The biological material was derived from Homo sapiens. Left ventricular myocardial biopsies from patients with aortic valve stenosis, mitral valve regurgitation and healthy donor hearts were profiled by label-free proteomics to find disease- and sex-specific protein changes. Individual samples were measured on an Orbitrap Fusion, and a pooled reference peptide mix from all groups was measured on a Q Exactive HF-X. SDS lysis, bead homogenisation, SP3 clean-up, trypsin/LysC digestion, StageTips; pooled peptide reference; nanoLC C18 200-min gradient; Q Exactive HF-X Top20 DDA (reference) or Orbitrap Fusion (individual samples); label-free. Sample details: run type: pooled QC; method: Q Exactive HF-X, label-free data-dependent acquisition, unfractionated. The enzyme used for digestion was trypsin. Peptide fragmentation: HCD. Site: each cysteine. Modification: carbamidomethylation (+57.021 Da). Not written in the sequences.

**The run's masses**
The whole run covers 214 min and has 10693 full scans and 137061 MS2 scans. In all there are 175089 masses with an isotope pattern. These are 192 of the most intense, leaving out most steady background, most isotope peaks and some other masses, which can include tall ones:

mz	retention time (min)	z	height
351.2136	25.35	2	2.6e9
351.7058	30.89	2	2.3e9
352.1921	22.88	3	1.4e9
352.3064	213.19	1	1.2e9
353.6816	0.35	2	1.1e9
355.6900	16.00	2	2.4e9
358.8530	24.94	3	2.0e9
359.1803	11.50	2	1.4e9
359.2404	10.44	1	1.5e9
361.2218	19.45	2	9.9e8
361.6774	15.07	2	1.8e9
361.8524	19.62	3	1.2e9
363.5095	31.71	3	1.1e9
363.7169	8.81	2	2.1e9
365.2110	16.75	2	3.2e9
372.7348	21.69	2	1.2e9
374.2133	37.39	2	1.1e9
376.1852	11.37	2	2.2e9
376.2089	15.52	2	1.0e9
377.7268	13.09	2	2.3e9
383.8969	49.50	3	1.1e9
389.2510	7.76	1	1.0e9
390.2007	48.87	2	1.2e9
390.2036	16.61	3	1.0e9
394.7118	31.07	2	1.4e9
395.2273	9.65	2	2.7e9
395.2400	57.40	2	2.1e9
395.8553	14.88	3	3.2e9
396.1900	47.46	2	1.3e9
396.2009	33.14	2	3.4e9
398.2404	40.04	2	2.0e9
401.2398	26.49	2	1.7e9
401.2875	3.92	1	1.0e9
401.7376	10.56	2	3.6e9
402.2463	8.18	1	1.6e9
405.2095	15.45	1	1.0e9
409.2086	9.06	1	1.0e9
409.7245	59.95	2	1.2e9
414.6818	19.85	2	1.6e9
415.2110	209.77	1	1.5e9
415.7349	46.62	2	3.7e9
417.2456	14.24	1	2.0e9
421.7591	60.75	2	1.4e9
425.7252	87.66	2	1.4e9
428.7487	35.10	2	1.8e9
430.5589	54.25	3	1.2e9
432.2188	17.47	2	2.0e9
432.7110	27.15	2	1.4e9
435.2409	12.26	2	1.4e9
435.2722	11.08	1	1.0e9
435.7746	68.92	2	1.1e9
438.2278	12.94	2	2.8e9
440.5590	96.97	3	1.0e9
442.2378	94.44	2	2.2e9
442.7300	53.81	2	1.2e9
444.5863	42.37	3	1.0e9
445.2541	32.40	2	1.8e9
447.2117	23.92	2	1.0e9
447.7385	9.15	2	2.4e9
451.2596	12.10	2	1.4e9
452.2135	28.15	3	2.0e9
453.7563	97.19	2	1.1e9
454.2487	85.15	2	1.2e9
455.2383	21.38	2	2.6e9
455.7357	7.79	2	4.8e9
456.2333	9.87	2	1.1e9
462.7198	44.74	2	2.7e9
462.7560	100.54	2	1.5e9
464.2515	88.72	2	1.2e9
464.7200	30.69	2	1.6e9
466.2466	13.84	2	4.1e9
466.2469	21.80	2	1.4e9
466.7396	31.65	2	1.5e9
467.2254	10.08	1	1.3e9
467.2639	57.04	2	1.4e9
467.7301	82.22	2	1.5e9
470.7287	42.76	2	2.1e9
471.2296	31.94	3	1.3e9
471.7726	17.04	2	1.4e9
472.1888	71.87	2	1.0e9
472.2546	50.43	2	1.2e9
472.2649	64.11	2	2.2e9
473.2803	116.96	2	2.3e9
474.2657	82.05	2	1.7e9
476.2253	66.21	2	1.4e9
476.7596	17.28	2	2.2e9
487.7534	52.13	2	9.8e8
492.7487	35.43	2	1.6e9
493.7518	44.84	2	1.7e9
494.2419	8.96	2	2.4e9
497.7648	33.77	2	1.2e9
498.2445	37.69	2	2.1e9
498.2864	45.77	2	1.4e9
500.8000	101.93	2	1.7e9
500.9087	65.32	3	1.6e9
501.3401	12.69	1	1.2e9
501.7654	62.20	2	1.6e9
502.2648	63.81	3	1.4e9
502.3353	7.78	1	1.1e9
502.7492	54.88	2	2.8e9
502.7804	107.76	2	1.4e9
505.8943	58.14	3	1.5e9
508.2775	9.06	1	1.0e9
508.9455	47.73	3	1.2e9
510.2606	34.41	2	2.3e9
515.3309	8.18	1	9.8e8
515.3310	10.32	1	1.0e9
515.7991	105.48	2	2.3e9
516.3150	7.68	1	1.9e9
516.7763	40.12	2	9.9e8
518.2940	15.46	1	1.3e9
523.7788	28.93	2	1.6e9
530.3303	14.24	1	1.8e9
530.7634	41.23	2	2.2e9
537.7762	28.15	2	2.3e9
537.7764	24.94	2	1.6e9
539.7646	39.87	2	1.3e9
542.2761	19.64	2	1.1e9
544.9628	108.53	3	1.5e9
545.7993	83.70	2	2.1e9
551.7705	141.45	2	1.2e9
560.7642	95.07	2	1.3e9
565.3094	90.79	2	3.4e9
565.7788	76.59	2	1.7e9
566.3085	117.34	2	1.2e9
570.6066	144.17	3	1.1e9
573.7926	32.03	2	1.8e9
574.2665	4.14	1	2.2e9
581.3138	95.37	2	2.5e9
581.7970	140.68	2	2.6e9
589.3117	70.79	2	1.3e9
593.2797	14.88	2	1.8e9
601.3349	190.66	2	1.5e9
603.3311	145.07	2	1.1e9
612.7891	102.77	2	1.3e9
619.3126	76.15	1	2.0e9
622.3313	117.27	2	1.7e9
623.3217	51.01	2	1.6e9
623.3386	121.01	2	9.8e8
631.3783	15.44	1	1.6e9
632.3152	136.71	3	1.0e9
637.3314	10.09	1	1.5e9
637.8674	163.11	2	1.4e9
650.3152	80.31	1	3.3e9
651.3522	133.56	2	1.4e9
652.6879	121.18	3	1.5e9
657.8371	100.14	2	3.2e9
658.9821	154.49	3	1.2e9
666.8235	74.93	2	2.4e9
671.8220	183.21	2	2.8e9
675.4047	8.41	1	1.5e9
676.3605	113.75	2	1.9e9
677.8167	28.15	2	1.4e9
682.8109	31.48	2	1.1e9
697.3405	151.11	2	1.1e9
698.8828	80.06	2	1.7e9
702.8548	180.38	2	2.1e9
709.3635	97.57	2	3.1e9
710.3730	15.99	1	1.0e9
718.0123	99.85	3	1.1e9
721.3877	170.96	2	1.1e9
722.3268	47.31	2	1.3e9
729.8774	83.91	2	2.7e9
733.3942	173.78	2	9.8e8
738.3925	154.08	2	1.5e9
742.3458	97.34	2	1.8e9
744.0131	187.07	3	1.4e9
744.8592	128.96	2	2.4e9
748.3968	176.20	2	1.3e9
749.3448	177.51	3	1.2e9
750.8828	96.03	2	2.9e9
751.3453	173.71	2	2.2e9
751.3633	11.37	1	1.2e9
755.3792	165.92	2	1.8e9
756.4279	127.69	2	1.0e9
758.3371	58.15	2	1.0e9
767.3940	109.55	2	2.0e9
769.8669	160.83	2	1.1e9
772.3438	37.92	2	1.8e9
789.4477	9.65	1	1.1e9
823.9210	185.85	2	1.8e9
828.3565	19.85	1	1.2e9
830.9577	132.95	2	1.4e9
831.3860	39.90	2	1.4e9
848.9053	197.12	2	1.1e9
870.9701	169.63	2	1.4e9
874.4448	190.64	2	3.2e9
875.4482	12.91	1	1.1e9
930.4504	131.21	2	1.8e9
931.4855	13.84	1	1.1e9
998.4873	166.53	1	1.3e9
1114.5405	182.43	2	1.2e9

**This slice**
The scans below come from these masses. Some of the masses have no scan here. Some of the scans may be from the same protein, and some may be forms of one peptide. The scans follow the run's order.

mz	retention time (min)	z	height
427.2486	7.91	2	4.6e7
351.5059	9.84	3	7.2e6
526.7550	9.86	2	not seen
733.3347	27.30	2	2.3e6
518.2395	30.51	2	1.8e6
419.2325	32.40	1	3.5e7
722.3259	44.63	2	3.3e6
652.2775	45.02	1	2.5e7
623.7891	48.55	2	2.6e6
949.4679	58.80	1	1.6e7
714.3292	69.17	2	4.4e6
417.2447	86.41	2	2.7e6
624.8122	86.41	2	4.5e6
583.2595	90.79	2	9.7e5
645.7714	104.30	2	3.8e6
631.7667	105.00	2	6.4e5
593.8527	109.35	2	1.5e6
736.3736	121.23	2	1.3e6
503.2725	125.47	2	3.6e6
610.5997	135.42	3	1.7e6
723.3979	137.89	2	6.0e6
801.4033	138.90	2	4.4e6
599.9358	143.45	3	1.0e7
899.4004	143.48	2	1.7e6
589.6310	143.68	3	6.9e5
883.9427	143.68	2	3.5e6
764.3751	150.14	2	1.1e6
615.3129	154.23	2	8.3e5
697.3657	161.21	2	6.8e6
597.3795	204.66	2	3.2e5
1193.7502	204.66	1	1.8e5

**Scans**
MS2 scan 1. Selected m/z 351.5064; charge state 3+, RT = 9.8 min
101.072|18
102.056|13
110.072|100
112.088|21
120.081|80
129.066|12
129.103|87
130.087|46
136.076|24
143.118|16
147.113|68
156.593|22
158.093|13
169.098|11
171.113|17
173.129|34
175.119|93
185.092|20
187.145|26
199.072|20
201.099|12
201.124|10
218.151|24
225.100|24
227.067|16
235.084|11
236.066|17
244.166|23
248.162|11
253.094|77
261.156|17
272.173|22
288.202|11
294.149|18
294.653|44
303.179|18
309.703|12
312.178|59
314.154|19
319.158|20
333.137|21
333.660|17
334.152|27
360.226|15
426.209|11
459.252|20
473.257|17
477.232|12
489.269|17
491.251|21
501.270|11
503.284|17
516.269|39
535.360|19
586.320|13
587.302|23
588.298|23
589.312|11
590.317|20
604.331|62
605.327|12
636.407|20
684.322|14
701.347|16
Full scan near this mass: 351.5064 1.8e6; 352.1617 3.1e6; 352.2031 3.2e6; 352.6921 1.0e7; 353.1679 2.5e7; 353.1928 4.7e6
ID: DHVGQGFHR
Reliability: secure, 99%
From: Spermatogenesis-associated protein 20 (SPATA20, Q8TB22)
Fragment annotation: 175.119 is y1 | 312.178 is y2 | 156.593 is y2^2 | 459.252 is y3 | 516.269 is y4 | 701.347 is y6 | 253.094 is b2 | 158.093 is y1-NH3 | 314.154 is y5-NH3^2 | 684.322 is y6-NH3 | 235.084 is b2-H2O | 334.152 is b3-H2O | 225.100 is a2 | 101.072 is Q immonium | 110.072 is H immonium | 112.088 is R-NH3 immonium | 120.081 is F immonium

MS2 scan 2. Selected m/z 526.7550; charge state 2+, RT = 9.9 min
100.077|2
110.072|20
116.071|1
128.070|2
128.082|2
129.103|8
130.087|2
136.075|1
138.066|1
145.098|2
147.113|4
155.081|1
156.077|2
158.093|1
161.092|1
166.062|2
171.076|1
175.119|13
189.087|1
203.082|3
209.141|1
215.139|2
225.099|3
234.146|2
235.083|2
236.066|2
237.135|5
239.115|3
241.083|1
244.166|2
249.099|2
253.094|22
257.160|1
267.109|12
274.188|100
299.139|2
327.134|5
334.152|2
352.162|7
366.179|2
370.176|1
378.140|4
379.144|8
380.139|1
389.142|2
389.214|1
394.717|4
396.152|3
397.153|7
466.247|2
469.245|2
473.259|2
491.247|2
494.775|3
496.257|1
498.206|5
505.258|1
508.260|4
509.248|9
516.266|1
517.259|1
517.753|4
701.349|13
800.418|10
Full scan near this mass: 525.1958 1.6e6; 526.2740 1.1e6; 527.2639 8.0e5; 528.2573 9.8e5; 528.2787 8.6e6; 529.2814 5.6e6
The same neutral mass as scan 1, at another charge and at about the same time. Recurring here: that scan's b2, y1, y4 and y6.
ID: DHVGQGFHR
Reliability: secure, 99%
From: Spermatogenesis-associated protein 20 (SPATA20, Q8TB22)
Fragment annotation: 175.119 is y1 | 516.266 is y4 | 701.349 is y6 | 800.418 is y7 | 469.245 is y8^2 | 253.094 is b2 | 352.162 is b3 | 158.093 is y1-NH3 | 235.083 is b2-H2O | 334.152 is b3-H2O | 225.099 is a2 | 517.753 is precursor-H2O^2 | 110.072 is H immonium

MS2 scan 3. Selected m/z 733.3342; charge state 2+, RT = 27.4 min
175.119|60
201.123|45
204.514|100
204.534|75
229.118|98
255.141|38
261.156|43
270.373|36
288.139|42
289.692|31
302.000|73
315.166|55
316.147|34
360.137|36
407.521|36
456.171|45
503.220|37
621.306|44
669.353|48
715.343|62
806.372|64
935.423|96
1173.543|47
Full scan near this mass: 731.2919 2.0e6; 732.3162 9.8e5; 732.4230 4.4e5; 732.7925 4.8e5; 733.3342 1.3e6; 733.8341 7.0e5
ID: VESSQEANAEVM(+15.99)R
Reliability: secure, 99%
From: Myocardial zonula adherens protein (MYZAP, P0CAP1)
Fragment annotation: 175.119 is y1 | 621.306 is y5 | 806.372 is y7 | 935.423 is y8 | 229.118 is b2 | 316.147 is b3 | 1173.543 is y11-CH4SO | 201.123 is a2

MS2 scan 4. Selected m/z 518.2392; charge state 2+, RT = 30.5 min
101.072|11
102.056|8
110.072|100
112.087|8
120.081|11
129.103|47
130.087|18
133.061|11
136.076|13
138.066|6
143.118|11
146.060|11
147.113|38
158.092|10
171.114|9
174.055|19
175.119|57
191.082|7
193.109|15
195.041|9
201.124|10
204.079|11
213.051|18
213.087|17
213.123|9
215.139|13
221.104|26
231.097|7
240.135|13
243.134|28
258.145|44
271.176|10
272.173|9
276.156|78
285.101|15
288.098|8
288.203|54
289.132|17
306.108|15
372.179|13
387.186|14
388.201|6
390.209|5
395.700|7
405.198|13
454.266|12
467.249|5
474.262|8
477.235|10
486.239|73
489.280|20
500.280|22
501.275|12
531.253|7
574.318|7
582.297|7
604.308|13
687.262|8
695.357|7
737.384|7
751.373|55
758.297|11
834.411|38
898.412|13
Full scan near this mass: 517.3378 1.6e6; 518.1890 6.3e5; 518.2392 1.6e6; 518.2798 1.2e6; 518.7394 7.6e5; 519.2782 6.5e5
ID: HM(+15.99)FDVASGR
Reliability: secure, 99%
From: Spermatogenesis-associated protein 20 (SPATA20, Q8TB22)
Fragment annotation: 175.119 is y1 | 390.209 is y4 | 489.280 is y5 | 604.308 is y6 | 751.373 is y7 | 898.412 is y8 | 285.101 is b2 | 158.092 is y1-NH3 | 834.411 is y8-CH4SO | 221.104 is b2-CH4SO | 486.239 is precursor-CH4SO^2 | 240.135 is internal VAS-H2O | 258.145 is internal VAS | 110.072 is H immonium | 112.087 is R-NH3 immonium | 120.081 is F immonium

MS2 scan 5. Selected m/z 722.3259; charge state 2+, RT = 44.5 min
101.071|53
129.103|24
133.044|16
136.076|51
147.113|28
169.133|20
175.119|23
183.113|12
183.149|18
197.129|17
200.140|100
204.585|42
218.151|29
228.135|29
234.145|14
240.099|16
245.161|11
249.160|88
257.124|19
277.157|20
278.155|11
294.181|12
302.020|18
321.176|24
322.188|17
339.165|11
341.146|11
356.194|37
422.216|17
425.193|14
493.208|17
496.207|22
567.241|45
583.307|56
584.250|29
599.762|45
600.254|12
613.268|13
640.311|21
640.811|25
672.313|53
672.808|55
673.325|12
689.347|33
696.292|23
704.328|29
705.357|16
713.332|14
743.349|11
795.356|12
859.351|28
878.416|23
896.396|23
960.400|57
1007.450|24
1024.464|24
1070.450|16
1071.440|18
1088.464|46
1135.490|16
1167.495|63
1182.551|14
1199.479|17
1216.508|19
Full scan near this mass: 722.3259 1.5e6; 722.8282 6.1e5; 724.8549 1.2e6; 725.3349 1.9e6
ID: NLQQTYEASM(+15.99)DK
Reliability: secure, 99%
From: Myocardial zonula adherens protein (MYZAP, P0CAP1)
Fragment annotation: 147.113 is y1 | 496.207 is y4 | 567.241 is y5 | 696.292 is y6 | 859.351 is y7 | 960.400 is y8 | 1088.464 is y9 | 1216.508 is y10 | 228.135 is b2 | 356.194 is b3 | 129.103 is y1-H2O | 795.356 is y7-CH4SO | 896.396 is y8-CH4SO | 1024.464 is y9-CH4SO | 1070.450 is y9-H2O | 1071.440 is y9-NH3 | 1199.479 is y10-NH3 | 599.762 is y10-H2O^2 | 600.254 is y10-NH3^2 | 339.165 is b3-NH3 | 200.140 is a2 | 713.332 is precursor-H2O^2 | 101.071 is Q immonium | 136.076 is Y immonium

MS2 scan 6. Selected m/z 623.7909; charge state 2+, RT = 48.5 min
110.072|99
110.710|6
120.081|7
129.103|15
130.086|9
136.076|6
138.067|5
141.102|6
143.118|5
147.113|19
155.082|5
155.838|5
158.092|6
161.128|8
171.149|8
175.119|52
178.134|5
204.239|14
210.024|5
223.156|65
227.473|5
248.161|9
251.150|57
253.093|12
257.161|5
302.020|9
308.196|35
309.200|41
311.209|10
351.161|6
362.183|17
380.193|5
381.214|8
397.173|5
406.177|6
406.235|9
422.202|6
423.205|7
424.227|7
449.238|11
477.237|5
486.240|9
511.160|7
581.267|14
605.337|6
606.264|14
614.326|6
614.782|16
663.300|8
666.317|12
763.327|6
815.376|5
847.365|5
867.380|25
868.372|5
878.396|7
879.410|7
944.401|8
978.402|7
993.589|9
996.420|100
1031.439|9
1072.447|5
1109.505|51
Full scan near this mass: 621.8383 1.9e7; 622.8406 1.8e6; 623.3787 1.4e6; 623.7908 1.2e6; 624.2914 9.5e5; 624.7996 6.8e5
ID: HLESW(+31.99)CVQR
Reliability: probable, 85%
From: NADH dehydrogenase [ubiquinone] 1 beta subcomplex subunit 9 (NDUFB9, Q9Y6M9)
Fragment annotation: 175.119 is y1 | 867.380 is y6 | 996.420 is y7 | 1109.505 is y8 | 251.150 is b2 | 380.193 is b3 | 944.401 is b7 | 1072.447 is b8 | 158.092 is y1-NH3 | 763.327 is y5-NH3 | 978.402 is y7-H2O | 362.183 is b3-H2O | 223.156 is a2 | 614.782 is precursor-H2O^2 | 110.072 is H immonium

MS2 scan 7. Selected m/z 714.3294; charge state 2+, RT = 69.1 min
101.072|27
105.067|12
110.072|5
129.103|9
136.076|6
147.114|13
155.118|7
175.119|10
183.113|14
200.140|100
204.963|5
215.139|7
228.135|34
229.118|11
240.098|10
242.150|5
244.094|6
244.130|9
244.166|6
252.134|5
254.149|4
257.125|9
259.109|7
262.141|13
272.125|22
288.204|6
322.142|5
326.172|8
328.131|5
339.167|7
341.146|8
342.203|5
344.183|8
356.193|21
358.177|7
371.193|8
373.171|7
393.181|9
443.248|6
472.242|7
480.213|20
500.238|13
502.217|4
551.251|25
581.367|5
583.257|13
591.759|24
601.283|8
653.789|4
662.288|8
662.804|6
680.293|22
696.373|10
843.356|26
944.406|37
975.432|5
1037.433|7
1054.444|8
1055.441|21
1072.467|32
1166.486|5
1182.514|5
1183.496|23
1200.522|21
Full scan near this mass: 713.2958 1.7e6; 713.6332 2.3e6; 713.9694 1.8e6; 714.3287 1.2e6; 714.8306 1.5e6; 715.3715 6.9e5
Against scan 5, this peptide measures about 15.99 Da lighter. Shared peaks include scan 5's b2, b3 and y1. Shifted by that mass: that scan's y4 to 480.213, y5 to 551.251, y6 to 680.293, y7 to 843.356, y8 to 944.406.
ID: NLQQTYEASMDK
Reliability: secure, 99%
From: Myocardial zonula adherens protein (MYZAP, P0CAP1)
Fragment annotation: 147.114 is y1 | 262.141 is y2 | 393.181 is y3 | 480.213 is y4 | 551.251 is y5 | 680.293 is y6 | 843.356 is y7 | 944.406 is y8 | 1072.467 is y9 | 1200.522 is y10 | 228.135 is b2 | 356.193 is b3 | 129.103 is y1-H2O | 244.130 is y2-H2O | 662.288 is y6-H2O | 1054.444 is y9-H2O | 1055.441 is y9-NH3 | 1182.514 is y10-H2O | 1183.496 is y10-NH3 | 591.759 is y10-H2O^2 | 339.167 is b3-NH3 | 200.140 is a2 | 242.150 is internal LQ | 257.125 is internal QQ | 101.072 is Q immonium | 136.076 is Y immonium

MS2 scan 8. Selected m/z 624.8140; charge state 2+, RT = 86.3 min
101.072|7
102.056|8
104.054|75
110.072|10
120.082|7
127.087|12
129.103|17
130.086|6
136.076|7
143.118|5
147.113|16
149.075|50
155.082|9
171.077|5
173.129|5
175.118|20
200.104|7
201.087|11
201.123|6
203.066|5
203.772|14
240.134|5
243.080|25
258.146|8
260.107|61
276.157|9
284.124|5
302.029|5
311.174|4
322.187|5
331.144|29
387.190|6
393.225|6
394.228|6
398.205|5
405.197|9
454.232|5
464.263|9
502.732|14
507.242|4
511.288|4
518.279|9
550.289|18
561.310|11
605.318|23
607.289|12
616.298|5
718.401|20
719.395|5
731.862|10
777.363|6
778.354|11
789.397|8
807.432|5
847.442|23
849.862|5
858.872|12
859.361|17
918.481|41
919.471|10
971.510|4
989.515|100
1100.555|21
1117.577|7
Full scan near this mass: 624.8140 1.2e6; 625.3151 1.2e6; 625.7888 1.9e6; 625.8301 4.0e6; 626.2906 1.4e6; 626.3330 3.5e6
ID: MQAAEISLEEK
Reliability: secure, 99%
From: Myocardial zonula adherens protein (MYZAP, P0CAP1)
Fragment annotation: 147.113 is y1 | 276.157 is y2 | 405.197 is y3 | 518.279 is y4 | 605.318 is y5 | 718.401 is y6 | 847.442 is y7 | 918.481 is y8 | 989.515 is y9 | 1117.577 is y10 | 260.107 is b2 | 331.144 is b3 | 129.103 is y1-H2O | 130.086 is y1-NH3 | 258.146 is y2-H2O | 387.190 is y3-H2O | 971.510 is y9-H2O | 1100.555 is y10-NH3 | 550.289 is y10-H2O^2 | 243.080 is b2-NH3 | 616.298 is precursor-NH3^2 | 173.129 is internal IS-CO | 200.104 is internal QA | 201.087 is internal AE | 201.123 is internal IS | 101.072 is Q immonium | 102.056 is E immonium | 104.054 is M immonium

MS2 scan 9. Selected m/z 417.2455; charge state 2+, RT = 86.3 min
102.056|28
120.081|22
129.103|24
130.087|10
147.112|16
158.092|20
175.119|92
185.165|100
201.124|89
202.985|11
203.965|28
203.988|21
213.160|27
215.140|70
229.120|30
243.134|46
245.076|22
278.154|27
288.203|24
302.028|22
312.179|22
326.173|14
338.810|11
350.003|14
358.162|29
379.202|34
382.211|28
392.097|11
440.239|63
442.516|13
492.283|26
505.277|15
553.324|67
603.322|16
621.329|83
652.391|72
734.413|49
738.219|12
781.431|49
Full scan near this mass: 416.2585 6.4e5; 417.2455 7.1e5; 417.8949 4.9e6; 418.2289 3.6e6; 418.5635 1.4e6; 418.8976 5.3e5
ID: VLELTMK
Reliability: secure, 99%
From: Myocardial zonula adherens protein (MYZAP, P0CAP1)
Fragment annotation: 147.112 is y1 | 278.154 is y2 | 379.202 is y3 | 492.283 is y4 | 621.329 is y5 | 734.413 is y6 | 213.160 is b2 | 129.103 is y1-H2O | 130.087 is y1-NH3 | 603.322 is y5-H2O | 185.165 is a2 | 102.056 is E immonium
Likely also present: LEDLEVIQHR/3 at m/z 417.90, with 175.119 is y1 | 243.134 is b2 | 312.179 is y2 | 358.162 is b3 | 440.239 is y3 | 553.324 is y4 | 652.391 is y5 | 781.431 is y6

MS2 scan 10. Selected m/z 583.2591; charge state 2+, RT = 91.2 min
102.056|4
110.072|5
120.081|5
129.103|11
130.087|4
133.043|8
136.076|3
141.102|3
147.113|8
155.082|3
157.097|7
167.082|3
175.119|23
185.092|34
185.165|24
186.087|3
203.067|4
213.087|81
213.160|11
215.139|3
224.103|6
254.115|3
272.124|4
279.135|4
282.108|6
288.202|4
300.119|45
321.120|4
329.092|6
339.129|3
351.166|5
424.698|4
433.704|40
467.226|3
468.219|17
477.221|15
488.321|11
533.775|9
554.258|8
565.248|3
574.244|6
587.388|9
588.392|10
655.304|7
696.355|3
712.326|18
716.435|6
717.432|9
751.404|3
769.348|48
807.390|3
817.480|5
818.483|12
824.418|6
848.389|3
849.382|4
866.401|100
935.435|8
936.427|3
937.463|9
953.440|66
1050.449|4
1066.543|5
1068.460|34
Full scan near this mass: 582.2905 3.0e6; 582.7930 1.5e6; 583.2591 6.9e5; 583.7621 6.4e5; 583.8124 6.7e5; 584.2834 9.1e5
ID: PDSPGGTSYER
Reliability: secure, 99%
From: NADH dehydrogenase [ubiquinone] 1 beta subcomplex subunit 9 (NDUFB9, Q9Y6M9)
Fragment annotation: 175.119 is y1 | 467.226 is y3 | 554.258 is y4 | 655.304 is y5 | 712.326 is y6 | 769.348 is y7 | 866.401 is y8 | 433.704 is y8^2 | 953.440 is y9 | 477.221 is y9^2 | 1068.460 is y10 | 213.087 is b2 | 300.119 is b3 | 848.389 is y8-H2O | 849.382 is y8-NH3 | 424.698 is y8-H2O^2 | 468.219 is y9-H2O^2 | 1050.449 is y10-H2O | 282.108 is b3-H2O | 185.092 is a2 | 272.124 is a3 | 155.082 is internal PG | 203.067 is internal DS | 102.056 is E immonium | 136.076 is Y immonium

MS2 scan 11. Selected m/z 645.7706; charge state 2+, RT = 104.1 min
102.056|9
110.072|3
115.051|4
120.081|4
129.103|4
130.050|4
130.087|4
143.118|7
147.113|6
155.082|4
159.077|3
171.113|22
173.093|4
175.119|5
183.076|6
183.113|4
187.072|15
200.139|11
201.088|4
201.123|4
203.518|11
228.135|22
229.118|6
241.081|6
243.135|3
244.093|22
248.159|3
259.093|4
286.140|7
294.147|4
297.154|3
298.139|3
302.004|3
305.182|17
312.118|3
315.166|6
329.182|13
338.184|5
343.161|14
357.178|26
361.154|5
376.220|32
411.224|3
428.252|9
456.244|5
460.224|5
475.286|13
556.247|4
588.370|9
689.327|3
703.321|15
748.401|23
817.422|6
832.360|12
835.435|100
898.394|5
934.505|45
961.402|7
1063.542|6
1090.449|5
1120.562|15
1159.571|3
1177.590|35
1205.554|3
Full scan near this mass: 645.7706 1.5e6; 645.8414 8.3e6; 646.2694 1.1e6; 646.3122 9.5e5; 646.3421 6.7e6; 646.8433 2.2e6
ID: EAEEEFW(+31.99)YR
Reliability: uncertain, 40%
From: NADH dehydrogenase [ubiquinone] 1 beta subcomplex subunit 9 (NDUFB9, Q9Y6M9), if the peptide is right
Fragment annotation: 175.119 is y1 | 338.184 is y2 | 556.247 is y3 | 703.321 is y4 | 832.360 is y5 | 961.402 is y6 | 1090.449 is y7 | 201.088 is b2 | 183.076 is b2-H2O | 312.118 is b3-H2O | 102.056 is a1 | 173.093 is a2 | 120.081 is F immonium

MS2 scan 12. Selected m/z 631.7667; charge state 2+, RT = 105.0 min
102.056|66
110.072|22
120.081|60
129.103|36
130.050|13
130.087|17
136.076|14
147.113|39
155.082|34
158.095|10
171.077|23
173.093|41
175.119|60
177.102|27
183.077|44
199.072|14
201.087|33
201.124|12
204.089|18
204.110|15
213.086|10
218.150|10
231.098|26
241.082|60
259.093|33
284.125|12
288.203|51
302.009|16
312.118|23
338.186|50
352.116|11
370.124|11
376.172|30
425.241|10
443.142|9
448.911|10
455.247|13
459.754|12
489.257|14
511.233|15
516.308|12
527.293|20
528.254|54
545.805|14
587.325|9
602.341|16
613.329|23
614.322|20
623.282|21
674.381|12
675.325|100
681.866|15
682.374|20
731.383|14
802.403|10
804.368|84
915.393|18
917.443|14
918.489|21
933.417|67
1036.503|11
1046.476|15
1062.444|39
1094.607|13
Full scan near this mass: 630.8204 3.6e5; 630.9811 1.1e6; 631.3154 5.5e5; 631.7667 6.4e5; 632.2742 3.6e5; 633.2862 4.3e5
ID: EAEEEFW(+3.99)YR
Reliability: probable, 90%
From: NADH dehydrogenase [ubiquinone] 1 beta subcomplex subunit 9 (NDUFB9, Q9Y6M9)
Fragment annotation: 175.119 is y1 | 338.186 is y2 | 528.254 is y3 | 675.325 is y4 | 804.368 is y5 | 933.417 is y6 | 1062.444 is y7 | 201.087 is b2 | 158.095 is y1-NH3 | 511.233 is y3-NH3 | 915.393 is y6-H2O | 183.077 is b2-H2O | 312.118 is b3-H2O | 102.056 is a1 | 173.093 is a2 | 231.098 is internal EE-CO | 241.082 is internal EE-H2O | 259.093 is internal EE | 120.081 is F immonium | 136.076 is Y immonium

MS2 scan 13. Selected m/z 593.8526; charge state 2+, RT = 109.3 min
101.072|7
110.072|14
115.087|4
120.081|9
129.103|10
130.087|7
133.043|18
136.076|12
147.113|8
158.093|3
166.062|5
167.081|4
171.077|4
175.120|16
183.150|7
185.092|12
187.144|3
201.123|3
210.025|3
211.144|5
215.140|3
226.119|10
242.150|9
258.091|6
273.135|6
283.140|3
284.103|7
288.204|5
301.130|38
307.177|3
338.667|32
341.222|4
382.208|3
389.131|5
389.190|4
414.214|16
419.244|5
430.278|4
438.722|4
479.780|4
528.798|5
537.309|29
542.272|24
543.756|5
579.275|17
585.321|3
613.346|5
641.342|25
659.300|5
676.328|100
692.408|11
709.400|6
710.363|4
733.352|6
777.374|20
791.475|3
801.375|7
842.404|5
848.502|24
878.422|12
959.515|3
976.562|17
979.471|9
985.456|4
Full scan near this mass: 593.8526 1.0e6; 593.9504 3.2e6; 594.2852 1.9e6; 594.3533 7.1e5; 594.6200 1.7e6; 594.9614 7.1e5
ID: LPQGVVYGVVR
Reliability: secure, 99%
From: Myocardial zonula adherens protein (MYZAP, P0CAP1)
Fragment annotation: 175.120 is y1 | 430.278 is y4 | 692.408 is y6 | 791.475 is y7 | 848.502 is y8 | 976.562 is y9 | 537.309 is y10^2 | 211.144 is b2 | 158.093 is y1-NH3 | 528.798 is y10-NH3^2 | 183.150 is a2 | 283.140 is internal PQG | 382.208 is internal PQGV | 101.072 is Q immonium | 136.076 is Y immonium
Likely also present: YHIQVCTTTPCMLR/3 at m/z 593.95, with 288.204 is y2 | 301.130 is b2 | 414.214 is b3 | 419.244 is y3 | 542.272 is b4 | 579.275 is y4 | 641.342 is b5 | 676.328 is y5 | 777.374 is y6 | 801.375 is b6 | 878.422 is y7 | 979.471 is y8

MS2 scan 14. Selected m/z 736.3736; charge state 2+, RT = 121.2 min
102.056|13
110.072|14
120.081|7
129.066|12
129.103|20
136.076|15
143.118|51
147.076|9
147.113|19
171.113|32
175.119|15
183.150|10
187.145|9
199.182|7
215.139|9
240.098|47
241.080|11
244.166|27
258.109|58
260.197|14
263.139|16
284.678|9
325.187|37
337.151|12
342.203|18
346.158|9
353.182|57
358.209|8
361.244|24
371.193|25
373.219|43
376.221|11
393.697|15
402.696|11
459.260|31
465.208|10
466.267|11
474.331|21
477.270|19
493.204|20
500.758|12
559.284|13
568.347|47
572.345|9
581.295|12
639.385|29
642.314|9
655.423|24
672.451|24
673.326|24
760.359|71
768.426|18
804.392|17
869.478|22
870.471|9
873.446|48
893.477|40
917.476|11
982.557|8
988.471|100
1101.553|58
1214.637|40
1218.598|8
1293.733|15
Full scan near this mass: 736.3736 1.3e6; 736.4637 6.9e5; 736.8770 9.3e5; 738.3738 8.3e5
ID: EQLLDLSNGEPTR
Reliability: secure, 99%
From: Myocardial zonula adherens protein (MYZAP, P0CAP1)
Fragment annotation: 175.119 is y1 | 373.219 is y3 | 559.284 is y5 | 673.326 is y6 | 760.359 is y7 | 873.446 is y8 | 988.471 is y9 | 1101.553 is y10 | 1214.637 is y11 | 258.109 is b2 | 371.193 is b3 | 240.098 is b2-H2O | 241.080 is b2-NH3 | 353.182 is b3-H2O | 466.267 is b4-H2O | 581.295 is b5-H2O | 102.056 is a1 | 342.203 is internal LLD

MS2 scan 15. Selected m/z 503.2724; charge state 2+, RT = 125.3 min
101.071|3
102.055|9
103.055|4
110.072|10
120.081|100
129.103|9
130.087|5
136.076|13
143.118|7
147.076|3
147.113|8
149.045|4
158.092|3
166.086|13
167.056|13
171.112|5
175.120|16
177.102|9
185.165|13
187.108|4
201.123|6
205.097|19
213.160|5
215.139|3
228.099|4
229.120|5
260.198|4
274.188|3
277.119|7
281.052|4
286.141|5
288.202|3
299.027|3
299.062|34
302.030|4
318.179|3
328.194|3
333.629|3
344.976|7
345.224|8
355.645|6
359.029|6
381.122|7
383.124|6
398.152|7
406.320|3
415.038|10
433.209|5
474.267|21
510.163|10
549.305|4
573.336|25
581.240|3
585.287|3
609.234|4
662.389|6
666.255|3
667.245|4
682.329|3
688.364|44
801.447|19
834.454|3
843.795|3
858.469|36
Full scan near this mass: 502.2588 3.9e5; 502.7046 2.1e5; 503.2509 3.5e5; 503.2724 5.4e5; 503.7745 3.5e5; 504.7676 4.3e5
ID: FGLDVEAVR
Reliability: secure, 99%
From: Spermatogenesis-associated protein 20 (SPATA20, Q8TB22)
Fragment annotation: 175.120 is y1 | 274.188 is y2 | 345.224 is y3 | 474.267 is y4 | 573.336 is y5 | 688.364 is y6 | 801.447 is y7 | 858.469 is y8 | 205.097 is b2 | 318.179 is b3 | 433.209 is b4 | 158.092 is y1-NH3 | 328.194 is y3-NH3 | 177.102 is a2 | 143.118 is internal GL-CO | 171.112 is internal GL | 201.123 is internal LD-CO | 229.120 is internal LD | 286.141 is internal GLD | 102.055 is E immonium | 120.081 is F immonium

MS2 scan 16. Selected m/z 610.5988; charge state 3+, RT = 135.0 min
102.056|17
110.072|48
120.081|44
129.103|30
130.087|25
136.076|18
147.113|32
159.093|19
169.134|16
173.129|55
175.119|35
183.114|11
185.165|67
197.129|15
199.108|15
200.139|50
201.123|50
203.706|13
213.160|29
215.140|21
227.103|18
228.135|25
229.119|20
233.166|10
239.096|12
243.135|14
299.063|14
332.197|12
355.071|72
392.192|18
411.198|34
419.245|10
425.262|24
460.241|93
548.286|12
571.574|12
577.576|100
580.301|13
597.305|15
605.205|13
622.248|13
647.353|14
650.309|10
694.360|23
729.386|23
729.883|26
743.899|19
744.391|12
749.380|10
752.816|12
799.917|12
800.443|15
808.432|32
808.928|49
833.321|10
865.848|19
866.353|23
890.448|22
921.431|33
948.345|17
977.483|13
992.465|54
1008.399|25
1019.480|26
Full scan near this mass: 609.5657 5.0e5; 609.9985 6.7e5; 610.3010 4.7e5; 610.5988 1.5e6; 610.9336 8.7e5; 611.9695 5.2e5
ID: VPEW(+31.99)CLDDWHPSEK
Reliability: favoured, 65%
Also possible: VPEWCLDDW(+31.99)HPSEK - outside chance, 20%
Same sequence; the site is what is uncertain.
From: NADH dehydrogenase [ubiquinone] 1 beta subcomplex subunit 9 (NDUFB9, Q9Y6M9)
Fragment annotation for the leading candidate: 147.113 is y1 | 460.241 is y4 | 597.305 is y5 | 392.192 is y6^2 | 752.816 is y11^2 | 865.848 is y13^2 | 577.576 is y13^3 | 197.129 is b2 | 129.103 is y1-H2O | 130.087 is y1-NH3 | 833.321 is b13-H2O^2 | 169.134 is a2 | 102.056 is E immonium | 110.072 is H immonium | 159.093 is W immonium | 866.353 is y13^2 13C

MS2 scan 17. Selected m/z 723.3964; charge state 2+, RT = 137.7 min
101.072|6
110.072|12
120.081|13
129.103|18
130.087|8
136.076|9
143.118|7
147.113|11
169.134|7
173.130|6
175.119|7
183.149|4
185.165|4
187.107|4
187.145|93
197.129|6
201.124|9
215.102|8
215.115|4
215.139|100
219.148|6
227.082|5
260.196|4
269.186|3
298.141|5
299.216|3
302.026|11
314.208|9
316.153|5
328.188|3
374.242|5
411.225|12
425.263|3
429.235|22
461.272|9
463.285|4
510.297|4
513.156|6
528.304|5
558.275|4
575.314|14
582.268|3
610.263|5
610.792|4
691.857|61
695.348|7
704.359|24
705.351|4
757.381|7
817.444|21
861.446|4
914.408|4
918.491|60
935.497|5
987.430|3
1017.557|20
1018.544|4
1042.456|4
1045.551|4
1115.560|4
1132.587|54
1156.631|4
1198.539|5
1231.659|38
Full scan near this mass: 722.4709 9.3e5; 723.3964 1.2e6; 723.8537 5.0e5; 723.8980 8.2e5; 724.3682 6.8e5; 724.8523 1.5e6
ID: TLVDVTLENSNIK
Reliability: secure, 99%
From: Myocardial zonula adherens protein (MYZAP, P0CAP1)
Fragment annotation: 147.113 is y1 | 260.196 is y2 | 374.242 is y3 | 461.272 is y4 | 575.314 is y5 | 704.359 is y6 | 817.444 is y7 | 918.491 is y8 | 1017.557 is y9 | 1132.587 is y10 | 1231.659 is y11 | 215.139 is b2 | 314.208 is b3 | 429.235 is b4 | 528.304 is b5 | 129.103 is y1-H2O | 130.087 is y1-NH3 | 1115.560 is y10-NH3 | 197.129 is b2-H2O | 411.225 is b4-H2O | 510.297 is b5-H2O | 187.145 is a2 | 173.130 is internal VT-CO | 187.107 is internal VD-CO | 201.124 is internal VT | 215.102 is internal VD | 298.141 is internal DVT-H2O | 316.153 is internal DVT | 328.188 is internal LVD

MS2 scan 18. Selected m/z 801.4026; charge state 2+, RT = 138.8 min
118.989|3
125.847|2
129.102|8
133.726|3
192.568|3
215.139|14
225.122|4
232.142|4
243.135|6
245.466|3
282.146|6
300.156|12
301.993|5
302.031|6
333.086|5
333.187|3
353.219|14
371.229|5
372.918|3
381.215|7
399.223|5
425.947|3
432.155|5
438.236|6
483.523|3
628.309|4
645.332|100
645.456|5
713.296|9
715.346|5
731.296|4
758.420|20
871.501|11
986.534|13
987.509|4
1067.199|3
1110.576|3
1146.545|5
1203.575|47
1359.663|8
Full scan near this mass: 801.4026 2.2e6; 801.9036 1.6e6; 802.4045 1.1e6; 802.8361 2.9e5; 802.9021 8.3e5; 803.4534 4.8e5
ID: EIGVGCDLLPSQTGR
Reliability: secure, 99%
From: Myocardial zonula adherens protein (MYZAP, P0CAP1)
Fragment annotation: 232.142 is y2 | 333.187 is y3 | 645.332 is y6 | 758.420 is y7 | 871.501 is y8 | 986.534 is y9 | 1146.545 is y10 | 1203.575 is y11 | 1359.663 is y13 | 243.135 is b2 | 300.156 is b3 | 399.223 is b4 | 731.296 is b7 | 628.309 is y6-NH3 | 225.122 is b2-H2O | 282.146 is b3-H2O | 381.215 is b4-H2O | 438.236 is b5-H2O | 713.296 is b7-H2O | 215.139 is a2 | 371.229 is a4 | 333.086 is internal GCD | 432.155 is internal VGCD

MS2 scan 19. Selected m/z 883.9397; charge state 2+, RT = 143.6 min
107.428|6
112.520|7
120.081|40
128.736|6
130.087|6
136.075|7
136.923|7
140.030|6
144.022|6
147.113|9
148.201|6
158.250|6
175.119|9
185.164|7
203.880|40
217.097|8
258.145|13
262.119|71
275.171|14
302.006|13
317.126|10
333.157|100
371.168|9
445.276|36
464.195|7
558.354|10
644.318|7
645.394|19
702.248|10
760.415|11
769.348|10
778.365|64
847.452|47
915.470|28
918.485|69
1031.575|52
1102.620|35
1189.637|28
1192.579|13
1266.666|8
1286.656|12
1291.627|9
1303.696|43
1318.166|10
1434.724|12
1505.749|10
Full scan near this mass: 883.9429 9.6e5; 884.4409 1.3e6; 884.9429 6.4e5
ID: FNAMNSALASDSIGLQK
Reliability: secure, 99%
From: Myocardial zonula adherens protein (MYZAP, P0CAP1)
Fragment annotation: 147.113 is y1 | 275.171 is y2 | 445.276 is y4 | 558.354 is y5 | 645.394 is y6 | 760.415 is y7 | 847.452 is y8 | 918.485 is y9 | 1031.575 is y10 | 1102.620 is y11 | 1189.637 is y12 | 1303.696 is y13 | 1434.724 is y14 | 1505.749 is y15 | 262.119 is b2 | 333.157 is b3 | 464.195 is b4 | 130.087 is y1-NH3 | 258.145 is y2-NH3 | 1286.656 is y13-NH3 | 317.126 is internal NAM | 120.081 is F immonium

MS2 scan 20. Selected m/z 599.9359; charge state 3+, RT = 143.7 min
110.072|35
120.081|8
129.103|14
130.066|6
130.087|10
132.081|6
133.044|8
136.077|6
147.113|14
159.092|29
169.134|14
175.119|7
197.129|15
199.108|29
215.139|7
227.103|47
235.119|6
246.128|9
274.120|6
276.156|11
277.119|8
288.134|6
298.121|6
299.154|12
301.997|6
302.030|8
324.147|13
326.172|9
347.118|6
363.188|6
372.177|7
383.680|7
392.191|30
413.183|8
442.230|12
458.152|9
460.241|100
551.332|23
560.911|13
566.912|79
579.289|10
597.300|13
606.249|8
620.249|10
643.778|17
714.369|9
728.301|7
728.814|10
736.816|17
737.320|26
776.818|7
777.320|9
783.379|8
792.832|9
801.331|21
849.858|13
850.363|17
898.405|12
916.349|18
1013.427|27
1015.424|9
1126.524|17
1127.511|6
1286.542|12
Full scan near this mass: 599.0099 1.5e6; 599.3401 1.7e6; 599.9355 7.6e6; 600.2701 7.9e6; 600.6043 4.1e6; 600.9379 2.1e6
ID: VPEWCLDDWHPSEK
Reliability: secure, 99%
From: NADH dehydrogenase [ubiquinone] 1 beta subcomplex subunit 9 (NDUFB9, Q9Y6M9)
Fragment annotation: 147.113 is y1 | 276.156 is y2 | 363.188 is y3 | 460.241 is y4 | 597.300 is y5 | 299.154 is y5^2 | 783.379 is y6 | 392.191 is y6^2 | 898.405 is y7 | 1013.427 is y8 | 1126.524 is y9 | 1286.542 is y10 | 643.778 is y10^2 | 736.816 is y11^2 | 801.331 is y12^2 | 849.858 is y13^2 | 566.912 is y13^3 | 197.129 is b2 | 326.172 is b3 | 1015.424 is b8 | 129.103 is y1-H2O | 130.087 is y1-NH3 | 130.066 is y2-NH3^2 | 442.230 is y4-H2O | 579.289 is y5-H2O | 383.680 is y6-NH3^2 | 728.301 is y11-NH3^2 | 792.832 is y12-NH3^2 | 169.134 is a2 | 199.108 is internal PE-CO | 227.103 is internal PE | 235.119 is internal HP | 246.128 is internal CL-CO | 274.120 is internal CL | 324.147 is internal WH | 347.118 is internal WC | 413.183 is internal PEW | 110.072 is H immonium | 133.044 is C(cam) immonium | 159.092 is W immonium | 737.320 is y11^2 13C | 850.363 is y13^2 13C

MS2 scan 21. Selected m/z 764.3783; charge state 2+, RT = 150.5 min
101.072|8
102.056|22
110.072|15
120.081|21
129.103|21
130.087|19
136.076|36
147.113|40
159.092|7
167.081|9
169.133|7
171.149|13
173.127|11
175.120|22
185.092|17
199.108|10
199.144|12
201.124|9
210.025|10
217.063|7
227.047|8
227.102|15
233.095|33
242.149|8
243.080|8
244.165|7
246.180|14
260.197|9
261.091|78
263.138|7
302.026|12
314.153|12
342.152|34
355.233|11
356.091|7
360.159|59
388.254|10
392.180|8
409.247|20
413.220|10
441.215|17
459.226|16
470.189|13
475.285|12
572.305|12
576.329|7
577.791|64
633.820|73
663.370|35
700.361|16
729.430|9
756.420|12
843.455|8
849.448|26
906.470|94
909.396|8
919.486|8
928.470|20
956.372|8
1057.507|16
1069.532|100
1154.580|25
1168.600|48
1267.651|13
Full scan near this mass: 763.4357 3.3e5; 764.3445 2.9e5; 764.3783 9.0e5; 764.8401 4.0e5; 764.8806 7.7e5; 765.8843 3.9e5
ID: EMVVYGWSTSQLK
Reliability: secure, 99%
From: Myocardial zonula adherens protein (MYZAP, P0CAP1)
Fragment annotation: 147.113 is y1 | 260.197 is y2 | 388.254 is y3 | 475.285 is y4 | 576.329 is y5 | 663.370 is y6 | 849.448 is y7 | 906.470 is y8 | 1069.532 is y9 | 1168.600 is y10 | 261.091 is b2 | 360.159 is b3 | 459.226 is b4 | 129.103 is y1-H2O | 130.087 is y1-NH3 | 243.080 is b2-H2O | 342.152 is b3-H2O | 441.215 is b4-H2O | 102.056 is a1 | 233.095 is a2 | 171.149 is internal VV-CO | 199.144 is internal VV | 242.149 is internal QL | 263.138 is internal VY | 101.072 is Q immonium | 136.076 is Y immonium | 159.092 is W immonium

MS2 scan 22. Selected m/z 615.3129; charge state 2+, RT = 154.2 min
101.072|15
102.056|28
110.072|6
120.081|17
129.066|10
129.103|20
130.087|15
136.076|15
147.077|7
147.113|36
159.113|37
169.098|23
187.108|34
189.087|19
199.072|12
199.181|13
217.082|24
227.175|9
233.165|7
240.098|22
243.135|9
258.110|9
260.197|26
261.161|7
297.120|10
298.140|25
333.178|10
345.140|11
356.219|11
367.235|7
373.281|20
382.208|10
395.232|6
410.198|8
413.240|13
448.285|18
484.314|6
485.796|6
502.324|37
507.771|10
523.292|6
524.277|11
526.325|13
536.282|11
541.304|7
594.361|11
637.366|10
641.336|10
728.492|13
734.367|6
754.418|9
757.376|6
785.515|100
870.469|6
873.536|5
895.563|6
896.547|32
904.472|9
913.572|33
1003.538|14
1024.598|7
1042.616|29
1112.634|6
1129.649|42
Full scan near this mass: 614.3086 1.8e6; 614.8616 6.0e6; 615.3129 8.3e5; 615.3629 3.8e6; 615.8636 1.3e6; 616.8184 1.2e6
ID: ASGPYLTHQQK
Reliability: favoured, 75%
Also possible: QEPPEM(+15.99)ELLK - outside chance, 10%
More than one peptide fits the precursor and some of the fragments.
From: NADH dehydrogenase [ubiquinone] 1 beta subcomplex subunit 9 (NDUFB9, Q9Y6M9), if the peptide is right
Fragment annotation for the leading candidate: 147.113 is y1 | 641.336 is y5 | 754.418 is y6 | 507.771 is y8^2 | 536.282 is y9^2 | 129.103 is y1-H2O | 130.087 is y1-NH3 | 101.072 is Q immonium | 110.072 is H immonium | 136.076 is Y immonium

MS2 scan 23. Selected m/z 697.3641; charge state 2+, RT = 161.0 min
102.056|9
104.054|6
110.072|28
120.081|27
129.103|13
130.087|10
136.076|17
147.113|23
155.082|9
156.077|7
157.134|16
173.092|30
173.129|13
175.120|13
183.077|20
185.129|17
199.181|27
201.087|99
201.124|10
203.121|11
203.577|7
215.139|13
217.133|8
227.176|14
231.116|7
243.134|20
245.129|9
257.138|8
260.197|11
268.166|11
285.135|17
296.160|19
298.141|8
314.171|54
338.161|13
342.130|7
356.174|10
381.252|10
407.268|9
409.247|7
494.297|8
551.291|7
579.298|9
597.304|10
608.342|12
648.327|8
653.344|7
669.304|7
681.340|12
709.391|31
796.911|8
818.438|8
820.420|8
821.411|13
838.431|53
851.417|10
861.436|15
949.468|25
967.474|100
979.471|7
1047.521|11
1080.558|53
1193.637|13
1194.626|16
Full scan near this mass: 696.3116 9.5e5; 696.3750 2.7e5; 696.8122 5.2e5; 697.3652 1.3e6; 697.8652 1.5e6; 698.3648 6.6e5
ID: EALLEETNSFLK
Reliability: secure, 99%
From: Myocardial zonula adherens protein (MYZAP, P0CAP1)
Fragment annotation: 147.113 is y1 | 260.197 is y2 | 407.268 is y3 | 494.297 is y4 | 608.342 is y5 | 709.391 is y6 | 838.431 is y7 | 967.474 is y8 | 1080.558 is y9 | 1193.637 is y10 | 201.087 is b2 | 314.171 is b3 | 129.103 is y1-H2O | 130.087 is y1-NH3 | 820.420 is y7-H2O | 821.411 is y7-NH3 | 949.468 is y8-H2O | 183.077 is b2-H2O | 296.160 is b3-H2O | 409.247 is b4-H2O | 102.056 is a1 | 173.092 is a2 | 157.134 is internal AL-CO | 185.129 is internal AL | 199.181 is internal LL-CO | 215.139 is internal LE-CO | 227.176 is internal LL | 243.134 is internal LE | 120.081 is F immonium

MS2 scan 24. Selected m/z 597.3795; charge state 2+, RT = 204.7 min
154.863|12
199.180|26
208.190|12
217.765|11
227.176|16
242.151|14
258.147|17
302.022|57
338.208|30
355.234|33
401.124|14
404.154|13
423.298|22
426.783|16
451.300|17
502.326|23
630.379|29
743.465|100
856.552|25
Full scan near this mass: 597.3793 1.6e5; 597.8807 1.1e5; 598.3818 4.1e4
ID: (-17.03)-QLLILQLLEK
Reliability: probable, 90%
From: Myocardial zonula adherens protein (MYZAP, P0CAP1)
Fragment annotation: 502.326 is y4 | 630.379 is y5 | 743.465 is y6 | 856.552 is y7 | 338.208 is b3 | 451.300 is b4 | 258.147 is y2-H2O | 423.298 is a4 | 199.180 is internal LL-CO | 227.176 is internal LL | 242.151 is internal LQ | 355.234 is internal ILQ

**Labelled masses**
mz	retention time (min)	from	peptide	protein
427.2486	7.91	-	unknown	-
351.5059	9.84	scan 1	DHVGQGFHR	SPATA20
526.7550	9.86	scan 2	DHVGQGFHR	SPATA20
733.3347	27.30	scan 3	VESSQEANAEVM(+15.99)R	MYZAP
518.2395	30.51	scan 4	HM(+15.99)FDVASGR	SPATA20
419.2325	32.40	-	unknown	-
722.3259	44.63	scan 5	NLQQTYEASM(+15.99)DK	MYZAP
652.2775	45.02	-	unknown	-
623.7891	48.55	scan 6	HLESW(+31.99)CVQR	NDUFB9
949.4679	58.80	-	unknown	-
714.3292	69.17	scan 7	NLQQTYEASMDK	MYZAP
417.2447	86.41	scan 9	VLELTMK	MYZAP
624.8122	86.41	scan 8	MQAAEISLEEK	MYZAP
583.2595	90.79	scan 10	PDSPGGTSYER	NDUFB9
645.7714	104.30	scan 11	EAEEEFW(+31.99)YR (only a guess)	NDUFB9, if the peptide is right
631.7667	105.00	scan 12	EAEEEFW(+3.99)YR	NDUFB9
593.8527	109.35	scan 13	LPQGVVYGVVR	MYZAP
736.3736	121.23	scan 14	EQLLDLSNGEPTR	MYZAP
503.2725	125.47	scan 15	FGLDVEAVR	SPATA20
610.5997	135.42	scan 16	VPEW(+31.99)CLDDWHPSEK (site uncertain)	NDUFB9
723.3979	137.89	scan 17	TLVDVTLENSNIK	MYZAP
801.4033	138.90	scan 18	EIGVGCDLLPSQTGR	MYZAP
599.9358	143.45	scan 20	VPEWCLDDWHPSEK	NDUFB9
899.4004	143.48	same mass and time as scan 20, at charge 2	VPEWCLDDWHPSEK	NDUFB9
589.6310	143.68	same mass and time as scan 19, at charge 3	FNAMNSALASDSIGLQK	MYZAP
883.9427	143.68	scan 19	FNAMNSALASDSIGLQK	MYZAP
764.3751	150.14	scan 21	EMVVYGWSTSQLK	MYZAP
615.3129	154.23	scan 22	ASGPYLTHQQK (uncertain)	NDUFB9, if the peptide is right
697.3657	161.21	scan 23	EALLEETNSFLK	MYZAP
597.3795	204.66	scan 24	(-17.03)-QLLILQLLEK	MYZAP
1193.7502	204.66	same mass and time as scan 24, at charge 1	(-17.03)-QLLILQLLEK	MYZAP

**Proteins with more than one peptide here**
- Scans 1, 2, 4 and 15: 3 peptides of Spermatogenesis-associated protein 20 (SPATA20, Q8TB22). These scans cover residues 311-319, 470-478 and 542-550 of its 786 residues.
- Scans 3, 5, 7, 8, 9, 13, 14, 17, 18, 19, 21, 23 and 24: 12 peptides of Myocardial zonula adherens protein (MYZAP, P0CAP1). These scans cover residues 53-65, 67-77, 86-98, 160-189, 194-205, 227-239, 265-276, 285-295, 385-394, 425-439 and 456-462 of its 466 residues.
- Scans 6, 10, 12, 16 and 20: 4 peptides of NADH dehydrogenase [ubiquinone] 1 beta subcomplex subunit 9 (NDUFB9, Q9Y6M9). These scans cover residues 26-34, 66-74, 83-93 and 99-112 of its 179 residues. Scans 11 and 22 may belong here too.